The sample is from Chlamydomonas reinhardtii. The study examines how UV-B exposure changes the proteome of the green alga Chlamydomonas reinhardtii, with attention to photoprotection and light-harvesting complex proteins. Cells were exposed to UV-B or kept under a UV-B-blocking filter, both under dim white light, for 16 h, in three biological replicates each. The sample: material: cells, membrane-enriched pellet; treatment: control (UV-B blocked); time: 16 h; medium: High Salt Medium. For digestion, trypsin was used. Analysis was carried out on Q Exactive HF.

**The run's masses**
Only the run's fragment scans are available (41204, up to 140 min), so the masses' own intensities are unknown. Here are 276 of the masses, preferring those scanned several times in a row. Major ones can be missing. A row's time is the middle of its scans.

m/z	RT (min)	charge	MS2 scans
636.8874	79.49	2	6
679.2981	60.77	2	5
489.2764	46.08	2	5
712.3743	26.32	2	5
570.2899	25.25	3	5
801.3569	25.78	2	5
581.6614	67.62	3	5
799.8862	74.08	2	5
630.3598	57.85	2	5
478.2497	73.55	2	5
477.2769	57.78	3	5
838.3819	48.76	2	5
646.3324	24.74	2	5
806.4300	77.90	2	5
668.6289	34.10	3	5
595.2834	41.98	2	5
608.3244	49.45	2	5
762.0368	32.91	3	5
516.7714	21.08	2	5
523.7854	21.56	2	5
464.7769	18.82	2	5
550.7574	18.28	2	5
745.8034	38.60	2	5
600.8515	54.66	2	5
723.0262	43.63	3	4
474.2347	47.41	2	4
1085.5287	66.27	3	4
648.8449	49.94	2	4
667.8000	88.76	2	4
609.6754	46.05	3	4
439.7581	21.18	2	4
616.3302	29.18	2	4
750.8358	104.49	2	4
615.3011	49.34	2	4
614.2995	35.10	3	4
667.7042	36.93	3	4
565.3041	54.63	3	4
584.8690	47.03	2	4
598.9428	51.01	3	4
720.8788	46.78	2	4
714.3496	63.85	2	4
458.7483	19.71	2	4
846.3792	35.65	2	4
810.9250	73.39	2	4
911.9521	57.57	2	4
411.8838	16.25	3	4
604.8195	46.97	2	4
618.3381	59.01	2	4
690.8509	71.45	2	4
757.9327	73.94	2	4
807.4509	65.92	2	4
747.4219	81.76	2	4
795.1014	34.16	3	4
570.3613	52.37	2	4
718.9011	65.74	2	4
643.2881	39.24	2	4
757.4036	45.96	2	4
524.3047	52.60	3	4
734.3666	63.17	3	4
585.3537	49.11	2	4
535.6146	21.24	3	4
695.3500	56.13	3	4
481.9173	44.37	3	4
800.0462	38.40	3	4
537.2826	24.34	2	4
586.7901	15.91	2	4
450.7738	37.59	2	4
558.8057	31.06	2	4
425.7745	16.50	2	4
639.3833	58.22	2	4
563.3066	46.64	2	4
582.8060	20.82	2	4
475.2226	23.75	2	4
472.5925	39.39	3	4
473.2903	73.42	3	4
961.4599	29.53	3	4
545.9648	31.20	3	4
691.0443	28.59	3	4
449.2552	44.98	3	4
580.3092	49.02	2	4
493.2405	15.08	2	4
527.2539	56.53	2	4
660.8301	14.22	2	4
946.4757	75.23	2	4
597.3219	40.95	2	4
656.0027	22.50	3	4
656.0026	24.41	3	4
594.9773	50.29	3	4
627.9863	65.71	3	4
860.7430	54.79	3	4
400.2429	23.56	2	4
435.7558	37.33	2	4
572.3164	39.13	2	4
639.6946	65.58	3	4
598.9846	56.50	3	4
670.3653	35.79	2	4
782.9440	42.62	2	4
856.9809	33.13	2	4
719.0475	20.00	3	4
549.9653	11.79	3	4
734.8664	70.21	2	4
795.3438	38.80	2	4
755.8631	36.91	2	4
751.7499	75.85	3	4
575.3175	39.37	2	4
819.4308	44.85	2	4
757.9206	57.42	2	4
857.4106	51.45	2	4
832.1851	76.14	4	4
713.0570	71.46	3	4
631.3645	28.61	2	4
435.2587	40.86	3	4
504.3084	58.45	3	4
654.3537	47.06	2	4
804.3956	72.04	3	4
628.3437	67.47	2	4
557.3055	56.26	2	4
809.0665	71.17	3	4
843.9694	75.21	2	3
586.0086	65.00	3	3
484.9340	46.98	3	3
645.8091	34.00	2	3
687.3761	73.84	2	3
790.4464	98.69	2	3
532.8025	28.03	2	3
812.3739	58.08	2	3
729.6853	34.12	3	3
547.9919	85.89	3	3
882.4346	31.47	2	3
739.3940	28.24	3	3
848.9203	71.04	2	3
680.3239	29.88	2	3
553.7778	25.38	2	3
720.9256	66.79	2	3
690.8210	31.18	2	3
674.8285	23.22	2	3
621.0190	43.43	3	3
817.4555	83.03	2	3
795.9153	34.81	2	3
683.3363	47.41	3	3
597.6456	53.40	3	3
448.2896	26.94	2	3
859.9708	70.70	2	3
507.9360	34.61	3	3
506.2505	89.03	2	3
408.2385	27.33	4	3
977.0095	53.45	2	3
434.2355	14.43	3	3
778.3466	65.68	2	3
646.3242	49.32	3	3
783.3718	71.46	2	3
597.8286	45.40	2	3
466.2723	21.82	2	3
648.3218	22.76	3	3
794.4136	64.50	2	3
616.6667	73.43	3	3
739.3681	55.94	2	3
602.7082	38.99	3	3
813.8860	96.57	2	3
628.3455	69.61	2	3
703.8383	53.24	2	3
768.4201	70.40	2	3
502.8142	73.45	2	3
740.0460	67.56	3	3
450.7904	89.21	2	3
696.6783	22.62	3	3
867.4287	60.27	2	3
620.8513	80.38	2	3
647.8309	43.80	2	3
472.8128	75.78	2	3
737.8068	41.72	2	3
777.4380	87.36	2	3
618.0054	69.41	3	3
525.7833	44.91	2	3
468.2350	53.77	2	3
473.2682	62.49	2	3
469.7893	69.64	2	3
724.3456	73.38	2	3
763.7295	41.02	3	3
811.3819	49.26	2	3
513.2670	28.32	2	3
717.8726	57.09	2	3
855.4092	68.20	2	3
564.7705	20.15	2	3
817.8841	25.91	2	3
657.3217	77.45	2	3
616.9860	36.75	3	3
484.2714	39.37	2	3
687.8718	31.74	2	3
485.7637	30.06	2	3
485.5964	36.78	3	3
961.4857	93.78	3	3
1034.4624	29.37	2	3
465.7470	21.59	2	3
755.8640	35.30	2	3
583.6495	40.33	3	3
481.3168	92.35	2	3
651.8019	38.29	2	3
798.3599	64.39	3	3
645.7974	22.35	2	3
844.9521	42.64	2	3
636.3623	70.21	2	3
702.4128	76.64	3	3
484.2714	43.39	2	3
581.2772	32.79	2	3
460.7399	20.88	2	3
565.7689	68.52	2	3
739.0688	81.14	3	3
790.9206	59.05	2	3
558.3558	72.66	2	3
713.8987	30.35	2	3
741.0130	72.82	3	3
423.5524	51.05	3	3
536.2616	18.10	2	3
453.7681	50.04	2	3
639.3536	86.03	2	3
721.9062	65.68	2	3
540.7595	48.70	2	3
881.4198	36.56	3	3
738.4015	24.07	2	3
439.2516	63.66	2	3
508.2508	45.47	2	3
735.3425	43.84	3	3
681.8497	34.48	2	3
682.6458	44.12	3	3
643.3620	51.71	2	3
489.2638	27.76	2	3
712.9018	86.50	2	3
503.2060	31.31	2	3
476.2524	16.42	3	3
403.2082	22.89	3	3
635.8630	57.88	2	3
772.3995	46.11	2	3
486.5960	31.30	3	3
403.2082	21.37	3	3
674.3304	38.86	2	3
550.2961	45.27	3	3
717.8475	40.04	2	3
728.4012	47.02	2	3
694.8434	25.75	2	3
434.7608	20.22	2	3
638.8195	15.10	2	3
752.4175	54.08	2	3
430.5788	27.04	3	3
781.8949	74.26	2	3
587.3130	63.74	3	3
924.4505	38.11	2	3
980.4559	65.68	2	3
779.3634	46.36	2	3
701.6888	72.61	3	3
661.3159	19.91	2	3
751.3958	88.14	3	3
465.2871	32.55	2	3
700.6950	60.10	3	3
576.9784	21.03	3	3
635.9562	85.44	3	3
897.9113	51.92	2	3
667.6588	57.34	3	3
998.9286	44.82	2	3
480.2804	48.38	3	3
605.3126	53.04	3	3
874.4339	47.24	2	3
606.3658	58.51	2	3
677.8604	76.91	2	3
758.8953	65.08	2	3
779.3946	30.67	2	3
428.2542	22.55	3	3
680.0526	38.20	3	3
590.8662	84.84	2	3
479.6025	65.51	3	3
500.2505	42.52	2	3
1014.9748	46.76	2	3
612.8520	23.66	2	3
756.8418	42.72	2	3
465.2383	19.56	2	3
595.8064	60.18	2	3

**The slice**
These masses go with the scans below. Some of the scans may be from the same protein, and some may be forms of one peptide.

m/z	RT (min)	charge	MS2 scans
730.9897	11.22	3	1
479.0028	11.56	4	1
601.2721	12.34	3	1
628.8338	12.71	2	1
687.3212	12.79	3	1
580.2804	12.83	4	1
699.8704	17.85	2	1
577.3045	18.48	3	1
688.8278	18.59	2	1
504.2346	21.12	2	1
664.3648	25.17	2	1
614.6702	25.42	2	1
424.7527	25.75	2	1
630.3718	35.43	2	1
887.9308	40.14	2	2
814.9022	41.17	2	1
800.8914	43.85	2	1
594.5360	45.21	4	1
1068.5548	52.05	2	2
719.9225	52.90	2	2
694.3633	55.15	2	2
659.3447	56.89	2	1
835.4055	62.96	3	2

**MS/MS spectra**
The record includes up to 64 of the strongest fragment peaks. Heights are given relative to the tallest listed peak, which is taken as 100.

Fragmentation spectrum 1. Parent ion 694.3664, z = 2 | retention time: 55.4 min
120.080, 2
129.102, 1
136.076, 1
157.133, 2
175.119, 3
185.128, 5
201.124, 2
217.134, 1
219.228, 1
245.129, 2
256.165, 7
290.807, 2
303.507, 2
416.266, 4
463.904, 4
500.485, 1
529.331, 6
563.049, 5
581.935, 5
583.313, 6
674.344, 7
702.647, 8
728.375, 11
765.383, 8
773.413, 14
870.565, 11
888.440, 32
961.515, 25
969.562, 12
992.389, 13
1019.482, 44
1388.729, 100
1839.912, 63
Interpreted peaks: 175.12 is y1 +R; 674.34 is y6; 773.41 is y7 +V; 888.44 is y8 +D; 1019.48 is y9 +M; 185.13 is b2 +LA; 256.17 is b3 +A; 157.13 is a2
Candidate: LAALMDVEEGALR (secure)
From: Eukaryotic translation initiation factor 3 subunit L (CHLRE_17g697450v5, A0A2K3CNQ0)

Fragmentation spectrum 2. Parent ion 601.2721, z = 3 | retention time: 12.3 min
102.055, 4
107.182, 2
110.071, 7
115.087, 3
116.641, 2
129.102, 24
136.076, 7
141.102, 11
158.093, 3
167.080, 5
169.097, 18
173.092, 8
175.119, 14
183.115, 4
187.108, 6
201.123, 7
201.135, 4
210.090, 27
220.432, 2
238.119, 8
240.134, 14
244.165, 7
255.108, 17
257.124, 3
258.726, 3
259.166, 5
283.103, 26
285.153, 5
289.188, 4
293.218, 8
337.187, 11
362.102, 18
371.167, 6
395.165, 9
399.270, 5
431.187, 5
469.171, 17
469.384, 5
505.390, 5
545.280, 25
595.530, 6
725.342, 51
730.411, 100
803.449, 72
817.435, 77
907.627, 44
Interpreted peaks: 175.12 is y1 +R; 730.41 is y6; 283.10 is b4; 469.17 is b6 +AD; 158.09 is y1-NH3; 255.11 is a4; 362.10 is internal-DMD; 102.06 is imm E
Candidate: (pyro)-QGGGADMDVEEPSKDKR (outside chance)
From: Beta-catenin-like protein 1 N-terminal domain-containing protein (CHLRE_02g093300v5, A0A2K3E1E8), if the peptide is right

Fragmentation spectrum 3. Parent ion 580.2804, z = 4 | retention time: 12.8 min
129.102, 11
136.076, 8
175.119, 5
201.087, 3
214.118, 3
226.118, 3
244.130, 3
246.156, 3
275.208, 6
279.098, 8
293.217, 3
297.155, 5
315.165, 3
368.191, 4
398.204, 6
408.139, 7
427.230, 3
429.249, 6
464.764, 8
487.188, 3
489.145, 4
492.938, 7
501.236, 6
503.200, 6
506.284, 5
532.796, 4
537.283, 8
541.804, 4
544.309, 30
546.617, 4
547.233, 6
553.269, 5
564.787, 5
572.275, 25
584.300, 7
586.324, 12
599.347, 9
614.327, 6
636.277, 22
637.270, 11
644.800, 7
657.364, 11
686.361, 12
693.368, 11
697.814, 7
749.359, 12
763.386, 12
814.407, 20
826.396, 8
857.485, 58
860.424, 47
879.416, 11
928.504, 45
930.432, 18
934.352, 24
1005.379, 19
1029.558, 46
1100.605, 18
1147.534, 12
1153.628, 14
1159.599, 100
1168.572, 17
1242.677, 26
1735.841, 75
Interpreted peaks: 275.21 is y2 +KK; 544.31 is y5 +PGD; 857.49 is y9; 429.25 is y9++; 464.76 is y10++ +A; 1029.56 is y11 +T; 1100.61 is y12 +A; 586.32 is y13++ +A; 1242.68 is y14 +A; 657.36 is y15++ +A; 934.35 is b9; 1005.38 is b10 +A; 129.10 is y1-H2O; 506.28 is y11-H2O++; 541.80 is y12-H2O++; 1153.63 is y13-H2O; 487.19 is b5-NH3; 214.12 is internal-AAA; 226.12 is internal-AAT-H2O; 244.13 is internal-AAT; 315.17 is internal-AAAT; 398.20 is internal-KPGD
Candidate: FGGNQADDEAAAAATAGGAKPGDKK (probable)
From: methionine--tRNA ligase (CHLRE_02g087950v5, A0A2K3E124)

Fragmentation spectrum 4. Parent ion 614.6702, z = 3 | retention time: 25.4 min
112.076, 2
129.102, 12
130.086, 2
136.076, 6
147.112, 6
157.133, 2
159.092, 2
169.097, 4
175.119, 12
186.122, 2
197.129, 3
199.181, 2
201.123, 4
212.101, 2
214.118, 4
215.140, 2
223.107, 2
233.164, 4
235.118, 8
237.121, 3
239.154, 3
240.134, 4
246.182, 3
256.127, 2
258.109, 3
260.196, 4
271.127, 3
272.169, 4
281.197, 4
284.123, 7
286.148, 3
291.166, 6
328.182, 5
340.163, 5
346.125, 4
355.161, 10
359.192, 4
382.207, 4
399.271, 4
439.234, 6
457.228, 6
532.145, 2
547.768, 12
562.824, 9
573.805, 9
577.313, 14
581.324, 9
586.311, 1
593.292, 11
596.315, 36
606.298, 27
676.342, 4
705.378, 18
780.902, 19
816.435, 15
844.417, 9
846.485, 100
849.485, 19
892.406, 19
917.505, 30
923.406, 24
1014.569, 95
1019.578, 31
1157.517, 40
Interpreted peaks: 147.11 is y1 +K; 291.17 is y3 +SG; 606.30 is y6 +ESV; 705.38 is y7 +V; 581.32 is y11++; 780.90 is y15++; 816.44 is y16++ +A; 129.10 is y1-H2O; 130.09 is y1-NH3; 186.12 is y2-H2O; 917.51 is y9-NH3
Candidate: LPADAVNLNTKVESVSGK (probable)
From: Amine oxidase domain-containing protein (CHLRE_12g560900v5, A0A2K3D5G7)

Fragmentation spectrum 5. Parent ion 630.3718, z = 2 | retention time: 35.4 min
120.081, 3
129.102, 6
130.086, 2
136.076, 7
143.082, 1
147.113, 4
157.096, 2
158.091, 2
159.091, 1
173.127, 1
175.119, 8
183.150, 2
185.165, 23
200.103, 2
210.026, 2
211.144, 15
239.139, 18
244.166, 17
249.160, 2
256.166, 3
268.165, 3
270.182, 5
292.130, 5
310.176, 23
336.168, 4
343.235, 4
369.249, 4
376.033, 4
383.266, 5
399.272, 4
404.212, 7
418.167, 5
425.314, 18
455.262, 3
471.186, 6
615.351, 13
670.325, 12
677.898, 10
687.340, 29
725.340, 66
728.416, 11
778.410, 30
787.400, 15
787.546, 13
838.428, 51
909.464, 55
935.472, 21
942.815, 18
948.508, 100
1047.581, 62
Interpreted peaks: 147.11 is y1 +K; 244.17 is y2 +P; 343.24 is y3 +V; 615.35 is y6 +GNT; 778.41 is y7 +Y; 948.51 is y9 +GL; 1047.58 is y10 +V; 369.25 is b4; 129.10 is y1-H2O; 130.09 is y1-NH3; 185.17 is a2; 256.17 is internal-VVG; 270.18 is internal-VGL; 136.08 is imm Y
Candidate: IVVGLYGNTVPK (secure)
From: Peptidyl-prolyl cis-trans isomerase (CHLRE_06g284900v5, A8J282)

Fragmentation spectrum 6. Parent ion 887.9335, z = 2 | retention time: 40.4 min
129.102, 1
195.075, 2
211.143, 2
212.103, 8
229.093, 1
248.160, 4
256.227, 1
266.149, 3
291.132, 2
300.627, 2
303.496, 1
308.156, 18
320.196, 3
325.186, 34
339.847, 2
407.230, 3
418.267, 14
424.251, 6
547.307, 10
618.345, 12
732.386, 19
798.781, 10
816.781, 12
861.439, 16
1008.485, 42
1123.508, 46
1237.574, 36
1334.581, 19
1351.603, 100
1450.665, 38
Interpreted peaks: 248.16 is y2 +TK; 418.27 is y4 +GL; 547.31 is y5 +E; 618.35 is y6 +A; 732.39 is y7 +N; 861.44 is y8 +E; 1008.49 is y9 +F; 1123.51 is y10 +D; 1237.57 is y11 +N; 1351.60 is y12 +N; 1450.67 is y13 +V; 212.10 is b2 +NP; 325.19 is b3 +L; 424.25 is b4 +V; 129.10 is y1-H2O; 1334.58 is y12-NH3; 195.08 is b2-NH3; 308.16 is b3-NH3; 407.23 is b4-NH3; 211.14 is internal-PL; 229.09 is internal-NN
Candidate: NPLVNNDFENAEGLTK (secure)
From: Small ribosomal subunit protein uS3c (rps3, Q08365)

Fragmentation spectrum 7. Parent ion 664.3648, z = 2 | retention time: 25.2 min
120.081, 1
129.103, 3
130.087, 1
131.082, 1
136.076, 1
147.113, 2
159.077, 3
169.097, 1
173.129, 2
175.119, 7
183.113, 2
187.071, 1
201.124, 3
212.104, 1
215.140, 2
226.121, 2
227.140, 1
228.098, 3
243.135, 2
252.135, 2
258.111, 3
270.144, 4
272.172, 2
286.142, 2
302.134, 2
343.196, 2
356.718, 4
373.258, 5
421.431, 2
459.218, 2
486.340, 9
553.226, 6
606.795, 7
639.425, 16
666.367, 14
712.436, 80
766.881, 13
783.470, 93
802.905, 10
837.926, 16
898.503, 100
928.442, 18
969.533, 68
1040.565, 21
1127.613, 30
Interpreted peaks: 175.12 is y1 +R; 373.26 is y3 +VV; 486.34 is y4 +I; 712.44 is y6 +PE; 356.72 is y6++; 783.47 is y7 +A; 898.50 is y8 +D; 969.53 is y9 +A; 1040.57 is y10 +A; 1127.61 is y11 +S; 201.12 is b2 +LS; 183.11 is b2-H2O; 270.14 is b3-H2O; 173.13 is a2; 131.08 is internal-SA-CO; 159.08 is internal-SA; 169.10 is internal-AP; 187.07 is internal-AD; 215.14 is internal-EI-CO; 243.14 is internal-EI
Candidate: LSSAADAPEIVVR (secure)
From: Eukaryotic translation initiation factor 3 subunit 7 (CHLRE_05g242300v5, A0A2K3DSI2)

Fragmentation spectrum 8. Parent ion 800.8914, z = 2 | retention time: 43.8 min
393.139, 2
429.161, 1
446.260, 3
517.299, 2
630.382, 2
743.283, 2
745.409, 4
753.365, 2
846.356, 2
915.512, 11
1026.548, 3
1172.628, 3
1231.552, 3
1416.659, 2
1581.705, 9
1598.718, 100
Interpreted peaks: 446.26 is y4; 517.30 is y5 +A; 630.38 is y6 +L; 745.41 is y7 +D; 915.51 is y9 +GL; 429.16 is b4; 743.28 is b7 +EQG; 1026.55 is y10-NH3
Candidate: (pyro)-QSTEEQGLDLAAVEK (secure)
From: Hyaluronan/mRNA-binding protein domain-containing protein (CHLRE_09g393358v5, A8J087)

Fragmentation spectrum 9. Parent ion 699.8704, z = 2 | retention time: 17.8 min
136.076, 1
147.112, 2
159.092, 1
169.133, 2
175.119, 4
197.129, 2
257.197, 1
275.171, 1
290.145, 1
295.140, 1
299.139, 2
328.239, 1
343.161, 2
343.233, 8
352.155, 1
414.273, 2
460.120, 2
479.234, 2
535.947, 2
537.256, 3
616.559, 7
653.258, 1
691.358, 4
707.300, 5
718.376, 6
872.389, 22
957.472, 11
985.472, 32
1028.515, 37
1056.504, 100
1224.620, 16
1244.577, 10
Interpreted peaks: 147.11 is y1 +K; 343.23 is y3 +PV; 414.27 is y4 +A; 872.39 is b8; 985.47 is b9 +L; 1056.50 is b10 +A; 957.47 is a9; 1028.52 is a10; 691.36 is prec-NH3++; 169.13 is internal-PV-CO; 197.13 is internal-PV; 343.16 is internal-DNL
Candidate: (fo)-SGSNLRDNLAPVK (outside chance)
From: Small ribosomal subunit protein uS3c (rps3, Q08365), if the peptide is right

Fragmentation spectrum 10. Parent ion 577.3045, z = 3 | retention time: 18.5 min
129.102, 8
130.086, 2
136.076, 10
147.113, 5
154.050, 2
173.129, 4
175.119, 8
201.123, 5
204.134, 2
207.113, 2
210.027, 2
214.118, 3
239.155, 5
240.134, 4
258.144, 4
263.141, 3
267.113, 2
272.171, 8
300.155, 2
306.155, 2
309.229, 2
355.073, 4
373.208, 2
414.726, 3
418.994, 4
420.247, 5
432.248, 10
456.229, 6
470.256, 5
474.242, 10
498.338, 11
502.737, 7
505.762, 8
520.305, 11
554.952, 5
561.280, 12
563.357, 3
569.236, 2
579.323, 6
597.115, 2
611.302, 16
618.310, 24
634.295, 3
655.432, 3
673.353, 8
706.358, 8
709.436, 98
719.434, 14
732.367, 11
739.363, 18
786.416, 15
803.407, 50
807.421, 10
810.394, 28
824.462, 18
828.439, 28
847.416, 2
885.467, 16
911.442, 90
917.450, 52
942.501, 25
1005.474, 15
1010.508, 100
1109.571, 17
Interpreted peaks: 175.12 is y1 +R; 474.24 is y4 +NNA; 611.30 is y5 +H; 306.16 is y5++; 739.36 is y6 +Q; 810.39 is y7 +A; 911.44 is y8 +T; 456.23 is y8++; 1010.51 is y9 +V; 505.76 is y9++; 1109.57 is y10 +V; 201.12 is b2 +LS; 173.13 is a2; 240.13 is internal-SGL-H2O; 258.14 is internal-SGL; 136.08 is imm Y
Candidate: LSSGLYVVTAQHNNAR (secure)
From: Flavodoxin-like domain-containing protein (CHLRE_16g691800v5, A0A2K3CSH6)

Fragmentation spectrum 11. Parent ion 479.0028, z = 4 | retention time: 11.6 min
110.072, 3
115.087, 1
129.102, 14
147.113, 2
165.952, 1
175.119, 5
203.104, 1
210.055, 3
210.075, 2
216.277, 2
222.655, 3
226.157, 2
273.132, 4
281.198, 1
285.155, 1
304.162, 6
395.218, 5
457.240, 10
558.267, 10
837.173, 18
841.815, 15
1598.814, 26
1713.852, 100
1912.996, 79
Interpreted peaks: 175.12 is y1 +R; 304.16 is y2 +E; 395.22 is y6++; 1598.81 is y14; 1713.85 is y15 +D; 1913.00 is prec
Candidate: AKDGRPVAEAELSREER (probable)
From: Uncharacterized protein (CHLRE_08g370601v5, A0A2K3DH93)

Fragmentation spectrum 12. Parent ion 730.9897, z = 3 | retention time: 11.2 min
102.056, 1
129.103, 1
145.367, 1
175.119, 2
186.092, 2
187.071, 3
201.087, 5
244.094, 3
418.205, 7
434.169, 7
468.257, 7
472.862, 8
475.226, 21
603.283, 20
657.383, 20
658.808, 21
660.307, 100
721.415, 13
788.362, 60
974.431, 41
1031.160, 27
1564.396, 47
Interpreted peaks: 175.12 is y1 +R; 418.21 is y4 +GGE; 475.23 is y5 +G; 603.28 is y7 +GA; 660.31 is y8 +G; 788.36 is y10 +GA; 974.43 is y12 +GE; 201.09 is b2 +AE; 187.07 is internal-EG; 244.09 is internal-GEG; 102.06 is imm E
Candidate: AEAGPASTSSSAAEGEGAGGAGGGER (probable)
From: Mitochondrial ribonuclease P catalytic subunit (CHLRE_13g563850v5, A0A2K3CZ39)

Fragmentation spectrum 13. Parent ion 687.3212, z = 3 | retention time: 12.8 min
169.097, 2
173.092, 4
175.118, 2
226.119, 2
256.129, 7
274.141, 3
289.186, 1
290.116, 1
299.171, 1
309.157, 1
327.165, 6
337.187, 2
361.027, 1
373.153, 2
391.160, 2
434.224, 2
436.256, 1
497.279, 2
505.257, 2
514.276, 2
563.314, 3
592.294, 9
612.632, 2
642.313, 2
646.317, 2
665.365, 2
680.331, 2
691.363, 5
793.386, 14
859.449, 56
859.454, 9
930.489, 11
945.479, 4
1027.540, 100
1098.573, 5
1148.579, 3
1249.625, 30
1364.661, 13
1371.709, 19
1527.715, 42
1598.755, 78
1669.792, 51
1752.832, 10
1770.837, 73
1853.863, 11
Interpreted peaks: 175.12 is y1 +R; 793.39 is y7; 1148.58 is y10 +QAR; 1249.63 is y11 +T; 1364.66 is y12 +D; 1527.72 is y13 +Y; 1598.76 is y14 +A; 1669.79 is y15 +A; 1770.84 is y16 +T; 290.12 is b3 +AAM(ox); 391.16 is b4 +T; 1752.83 is y16-H2O; 1853.86 is y17-CH4SO; 226.12 is b3-CH4SO; 327.17 is b4-CH4SO; 373.15 is b4-H2O; 173.09 is internal-TA
Candidate: AAM(ox)TAAYDTQARPEYASAR (secure)
From: methylcrotonoyl-CoA carboxylase (CHLRE_03g181200v5, A0A2K3DXT5)

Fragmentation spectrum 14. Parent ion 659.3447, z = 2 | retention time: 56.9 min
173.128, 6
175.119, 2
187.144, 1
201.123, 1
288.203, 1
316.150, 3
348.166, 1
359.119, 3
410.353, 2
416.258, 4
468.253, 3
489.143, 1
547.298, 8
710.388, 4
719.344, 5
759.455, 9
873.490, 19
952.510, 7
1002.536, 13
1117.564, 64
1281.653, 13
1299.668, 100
Interpreted peaks: 175.12 is y1 +R; 288.20 is y2 +L; 416.26 is y3 +Q; 547.30 is y4 +M; 759.46 is y6 +VL; 873.49 is y7 +N; 1002.54 is y8 +E; 1117.56 is y9 +D; 201.12 is b2 +SL; 316.15 is b3 +D; 173.13 is a2; 359.12 is internal-DEN
Candidate: SLDENVLMQLR (secure)
From: Eukaryotic translation initiation factor 3 subunit L (CHLRE_17g697450v5, A0A2K3CNQ0)

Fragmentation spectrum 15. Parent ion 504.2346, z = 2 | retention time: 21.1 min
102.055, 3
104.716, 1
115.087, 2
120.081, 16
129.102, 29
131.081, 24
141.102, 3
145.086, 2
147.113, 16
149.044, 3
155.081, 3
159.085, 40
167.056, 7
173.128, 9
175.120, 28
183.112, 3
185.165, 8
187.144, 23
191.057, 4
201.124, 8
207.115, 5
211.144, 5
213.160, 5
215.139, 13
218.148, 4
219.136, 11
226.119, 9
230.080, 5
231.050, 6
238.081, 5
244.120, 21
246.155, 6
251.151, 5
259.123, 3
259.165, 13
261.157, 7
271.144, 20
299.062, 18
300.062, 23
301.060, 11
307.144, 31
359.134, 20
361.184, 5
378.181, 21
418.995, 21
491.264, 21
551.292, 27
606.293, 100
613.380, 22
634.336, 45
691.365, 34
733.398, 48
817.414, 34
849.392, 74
Interpreted peaks: 147.11 is y1 +K; 307.14 is y2 +C(cam); 378.18 is y3 +A; 491.26 is y4 +L; 606.29 is y5 +D; 849.39 is y7 +GW; 129.10 is y1-H2O; 131.08 is a2; 359.13 is internal-GWD
Candidate: SAGWDLAC(cam)K (secure)
From: Protein kinase (STL1, Q84V17)

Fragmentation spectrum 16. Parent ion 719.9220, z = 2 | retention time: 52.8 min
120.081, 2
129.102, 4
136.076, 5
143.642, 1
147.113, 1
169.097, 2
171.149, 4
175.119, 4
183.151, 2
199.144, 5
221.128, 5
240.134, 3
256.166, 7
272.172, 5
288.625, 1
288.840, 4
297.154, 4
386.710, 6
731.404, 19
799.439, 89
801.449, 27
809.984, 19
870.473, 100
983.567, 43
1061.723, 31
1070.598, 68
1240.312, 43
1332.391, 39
Interpreted peaks: 175.12 is y1 +R; 272.17 is y2 +P; 799.44 is y8; 870.47 is y9 +A; 983.57 is y10 +L; 1070.60 is y11 +S; 199.14 is b2 +VV; 256.17 is b3 +G; 171.15 is a2
Candidate: VVGLSLAAATANVPR (secure)
From: methylcrotonoyl-CoA carboxylase (CHLRE_03g181200v5, A0A2K3DXT5)

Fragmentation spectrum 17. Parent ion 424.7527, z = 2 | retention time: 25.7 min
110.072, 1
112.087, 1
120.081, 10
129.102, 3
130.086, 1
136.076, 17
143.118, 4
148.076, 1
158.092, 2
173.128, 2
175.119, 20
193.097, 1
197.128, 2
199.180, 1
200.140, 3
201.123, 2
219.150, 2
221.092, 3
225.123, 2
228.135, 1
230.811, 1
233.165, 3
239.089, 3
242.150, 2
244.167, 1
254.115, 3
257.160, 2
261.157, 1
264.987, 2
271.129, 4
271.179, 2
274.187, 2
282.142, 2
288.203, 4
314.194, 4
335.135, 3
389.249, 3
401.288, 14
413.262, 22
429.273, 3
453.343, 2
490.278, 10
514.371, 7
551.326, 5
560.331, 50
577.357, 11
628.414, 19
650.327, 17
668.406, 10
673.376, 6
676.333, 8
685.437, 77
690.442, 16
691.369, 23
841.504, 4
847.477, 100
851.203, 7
Interpreted peaks: 175.12 is y1 +R; 288.20 is y2 +L; 401.29 is y3 +L; 514.37 is y4 +I; 628.41 is y5 +N; 685.44 is y6 +G; 221.09 is b2 +YG; 335.14 is b3 +N; 158.09 is y1-NH3; 271.18 is y2-NH3; 668.41 is y6-NH3; 193.10 is a2; 112.09 is imm R-NH3; 136.08 is imm Y
Candidate: YGNILLR (secure)
From: ER membrane protein complex subunit 2 (CHLRE_13g579950v5, A0A2K3D0B1)

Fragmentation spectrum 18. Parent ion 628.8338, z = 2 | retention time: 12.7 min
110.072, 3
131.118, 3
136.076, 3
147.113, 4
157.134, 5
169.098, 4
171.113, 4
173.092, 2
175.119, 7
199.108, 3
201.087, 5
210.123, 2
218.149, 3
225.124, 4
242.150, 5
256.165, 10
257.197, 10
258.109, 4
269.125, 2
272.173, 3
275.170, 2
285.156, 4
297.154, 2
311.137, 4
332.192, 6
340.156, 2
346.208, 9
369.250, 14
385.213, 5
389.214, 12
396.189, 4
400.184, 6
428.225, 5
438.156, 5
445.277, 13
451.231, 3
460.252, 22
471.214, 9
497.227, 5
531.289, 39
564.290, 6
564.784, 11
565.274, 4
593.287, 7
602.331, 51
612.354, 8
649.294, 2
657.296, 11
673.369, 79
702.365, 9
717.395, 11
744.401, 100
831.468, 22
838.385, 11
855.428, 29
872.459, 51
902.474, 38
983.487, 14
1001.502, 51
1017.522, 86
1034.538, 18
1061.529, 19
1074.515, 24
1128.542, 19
Interpreted peaks: 147.11 is y1 +K; 218.15 is y2 +A; 275.17 is y3 +G; 332.19 is y4 +G; 389.21 is y5 +G; 460.25 is y6 +A; 531.29 is y7 +A; 602.33 is y8 +A; 673.37 is y9 +A; 744.40 is y10 +A; 872.46 is y11 +Q; 1001.50 is y12 +E; 256.17 is b3 +LAA; 385.21 is b4 +E; 855.43 is y11-NH3; 428.23 is y11-NH3++; 983.49 is y12-H2O; 157.13 is a2; 173.09 is internal-AE-CO; 201.09 is internal-AE; 258.11 is internal-EQ; 285.16 is internal-AAAA; 400.18 is internal-AAEQ
Candidate: LAAEQAAAAAGGGAK (secure)
From: Uncharacterized protein (CHLRE_08g370601v5, A0A2K3DH93)

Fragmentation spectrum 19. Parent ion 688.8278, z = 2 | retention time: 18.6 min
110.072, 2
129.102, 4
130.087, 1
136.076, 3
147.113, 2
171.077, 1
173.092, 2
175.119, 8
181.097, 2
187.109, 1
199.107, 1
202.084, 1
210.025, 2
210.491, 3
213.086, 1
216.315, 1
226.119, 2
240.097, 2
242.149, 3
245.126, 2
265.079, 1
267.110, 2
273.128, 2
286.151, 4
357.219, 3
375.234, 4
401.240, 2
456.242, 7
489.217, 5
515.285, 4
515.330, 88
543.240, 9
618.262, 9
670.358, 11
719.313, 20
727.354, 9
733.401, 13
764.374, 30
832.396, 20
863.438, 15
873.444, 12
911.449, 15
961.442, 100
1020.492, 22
Interpreted peaks: 175.12 is y1 +R; 489.22 is y4 +C(cam)GP; 618.26 is y5 +E; 719.31 is y6 +T; 832.40 is y7 +L; 961.44 is y8 +E
Candidate: GASSIELTEC(cam)GPR (secure)
From: Brix domain-containing protein (CHLRE_10g454100v5, A0A2K3DBD9)

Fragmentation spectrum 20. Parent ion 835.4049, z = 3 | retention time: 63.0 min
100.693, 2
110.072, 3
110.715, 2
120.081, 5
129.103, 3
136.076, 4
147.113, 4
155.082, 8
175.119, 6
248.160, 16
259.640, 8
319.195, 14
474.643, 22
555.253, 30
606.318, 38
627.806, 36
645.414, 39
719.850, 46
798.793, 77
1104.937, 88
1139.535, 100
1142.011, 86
Interpreted peaks: none
Candidate: unassigned

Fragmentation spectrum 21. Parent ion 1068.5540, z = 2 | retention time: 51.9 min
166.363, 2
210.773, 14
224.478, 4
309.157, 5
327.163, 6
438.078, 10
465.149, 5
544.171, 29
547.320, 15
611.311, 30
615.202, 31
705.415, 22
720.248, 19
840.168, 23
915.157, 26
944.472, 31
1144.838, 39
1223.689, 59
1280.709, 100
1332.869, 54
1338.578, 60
Interpreted peaks: 1223.69 is y12; 1280.71 is y13 +G; 544.17 is b5; 615.20 is b6 +A; 1338.58 is b14; 327.16 is internal-PQT
Candidate: C(pyrocam)EVDGAIKGPEGAAPQTVLIK (outside chance)
From: Eukaryotic translation initiation factor 3 subunit 7 (CHLRE_05g242300v5, A0A2K3DSI2), if the peptide is right

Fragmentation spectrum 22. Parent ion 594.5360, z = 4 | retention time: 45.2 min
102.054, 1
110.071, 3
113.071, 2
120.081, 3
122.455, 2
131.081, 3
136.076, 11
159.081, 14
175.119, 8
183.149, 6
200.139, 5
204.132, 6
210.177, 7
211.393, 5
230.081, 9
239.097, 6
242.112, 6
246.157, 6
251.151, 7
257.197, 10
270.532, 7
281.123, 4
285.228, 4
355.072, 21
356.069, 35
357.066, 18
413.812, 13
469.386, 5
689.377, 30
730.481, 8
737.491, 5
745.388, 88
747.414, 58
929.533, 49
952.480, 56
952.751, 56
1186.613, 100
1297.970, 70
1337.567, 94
Interpreted peaks: none
Candidate: no peptide assigned

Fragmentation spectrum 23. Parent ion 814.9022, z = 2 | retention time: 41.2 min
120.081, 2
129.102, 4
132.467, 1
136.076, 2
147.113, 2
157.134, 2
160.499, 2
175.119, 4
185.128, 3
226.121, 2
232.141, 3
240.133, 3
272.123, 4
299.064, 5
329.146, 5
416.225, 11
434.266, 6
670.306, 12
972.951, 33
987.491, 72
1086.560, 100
Interpreted peaks: none
Candidate: no peptide assigned

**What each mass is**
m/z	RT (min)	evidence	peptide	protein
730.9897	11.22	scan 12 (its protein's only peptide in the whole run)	AEAGPASTSSSAAEGEGAGGAGGGER	Mitochondrial ribonuclease P catalytic subunit (A0A2K3CZ39) (rests on one peptide)
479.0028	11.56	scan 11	AKDGRPVAEAELSREER	Uncharacterized protein (A0A2K3DH93)
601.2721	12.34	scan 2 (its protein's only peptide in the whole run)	(pyro)-QGGGADMDVEEPSKDKR (only a guess)	Beta-catenin-like protein 1 N-terminal domain-containing protein (A0A2K3E1E8), if the peptide is right (rests on one peptide)
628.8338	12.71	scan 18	LAAEQAAAAAGGGAK	Uncharacterized protein (A0A2K3DH93)
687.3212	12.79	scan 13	AAM(ox)TAAYDTQARPEYASAR	methylcrotonoyl-CoA carboxylase (A0A2K3DXT5)
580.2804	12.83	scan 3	FGGNQADDEAAAAATAGGAKPGDKK	methionine--tRNA ligase (A0A2K3E124)
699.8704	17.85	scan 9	(fo)-SGSNLRDNLAPVK (only a guess)	rps3, if the peptide is right
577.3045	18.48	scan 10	LSSGLYVVTAQHNNAR	Flavodoxin-like domain-containing protein (A0A2K3CSH6)
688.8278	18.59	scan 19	GASSIELTEC(cam)GPR	Brix domain-containing protein (A0A2K3DBD9)
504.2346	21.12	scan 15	SAGWDLAC(cam)K	STL1
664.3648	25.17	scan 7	LSSAADAPEIVVR	Eukaryotic translation initiation factor 3 subunit 7 (A0A2K3DSI2)
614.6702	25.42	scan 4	LPADAVNLNTKVESVSGK	Amine oxidase domain-containing protein (A0A2K3D5G7)
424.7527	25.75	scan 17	YGNILLR	ER membrane protein complex subunit 2 (A0A2K3D0B1)
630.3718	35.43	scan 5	IVVGLYGNTVPK	Peptidyl-prolyl cis-trans isomerase (A8J282)
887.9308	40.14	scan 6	NPLVNNDFENAEGLTK	rps3
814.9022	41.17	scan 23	not assigned	-
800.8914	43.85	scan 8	(pyro)-QSTEEQGLDLAAVEK	Hyaluronan/mRNA-binding protein domain-containing protein (A8J087)
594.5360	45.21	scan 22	not assigned	-
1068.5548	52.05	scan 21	C(pyrocam)EVDGAIKGPEGAAPQTVLIK (only a guess)	Eukaryotic translation initiation factor 3 subunit 7 (A0A2K3DSI2), if the peptide is right
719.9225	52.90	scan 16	VVGLSLAAATANVPR	methylcrotonoyl-CoA carboxylase (A0A2K3DXT5)
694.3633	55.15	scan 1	LAALMDVEEGALR	Eukaryotic translation initiation factor 3 subunit L (A0A2K3CNQ0)
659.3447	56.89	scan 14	SLDENVLMQLR	Eukaryotic translation initiation factor 3 subunit L (A0A2K3CNQ0)
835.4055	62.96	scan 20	not assigned	-

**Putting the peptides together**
- Scans 1 and 14: 2 peptides of Eukaryotic translation initiation factor 3 subunit L (CHLRE_17g697450v5, A0A2K3CNQ0). These scans cover residues 323-333 and 417-429 of its 530 residues.
- Scans 11 and 18: 2 peptides of Uncharacterized protein (CHLRE_08g370601v5, A0A2K3DH93). These scans cover residues 727-743 and 819-833 of its 858 residues.
- Scans 13 and 16: 2 peptides of methylcrotonoyl-CoA carboxylase (CHLRE_03g181200v5, A0A2K3DXT5). These scans cover residues 551-569 and 584-598 of its 610 residues.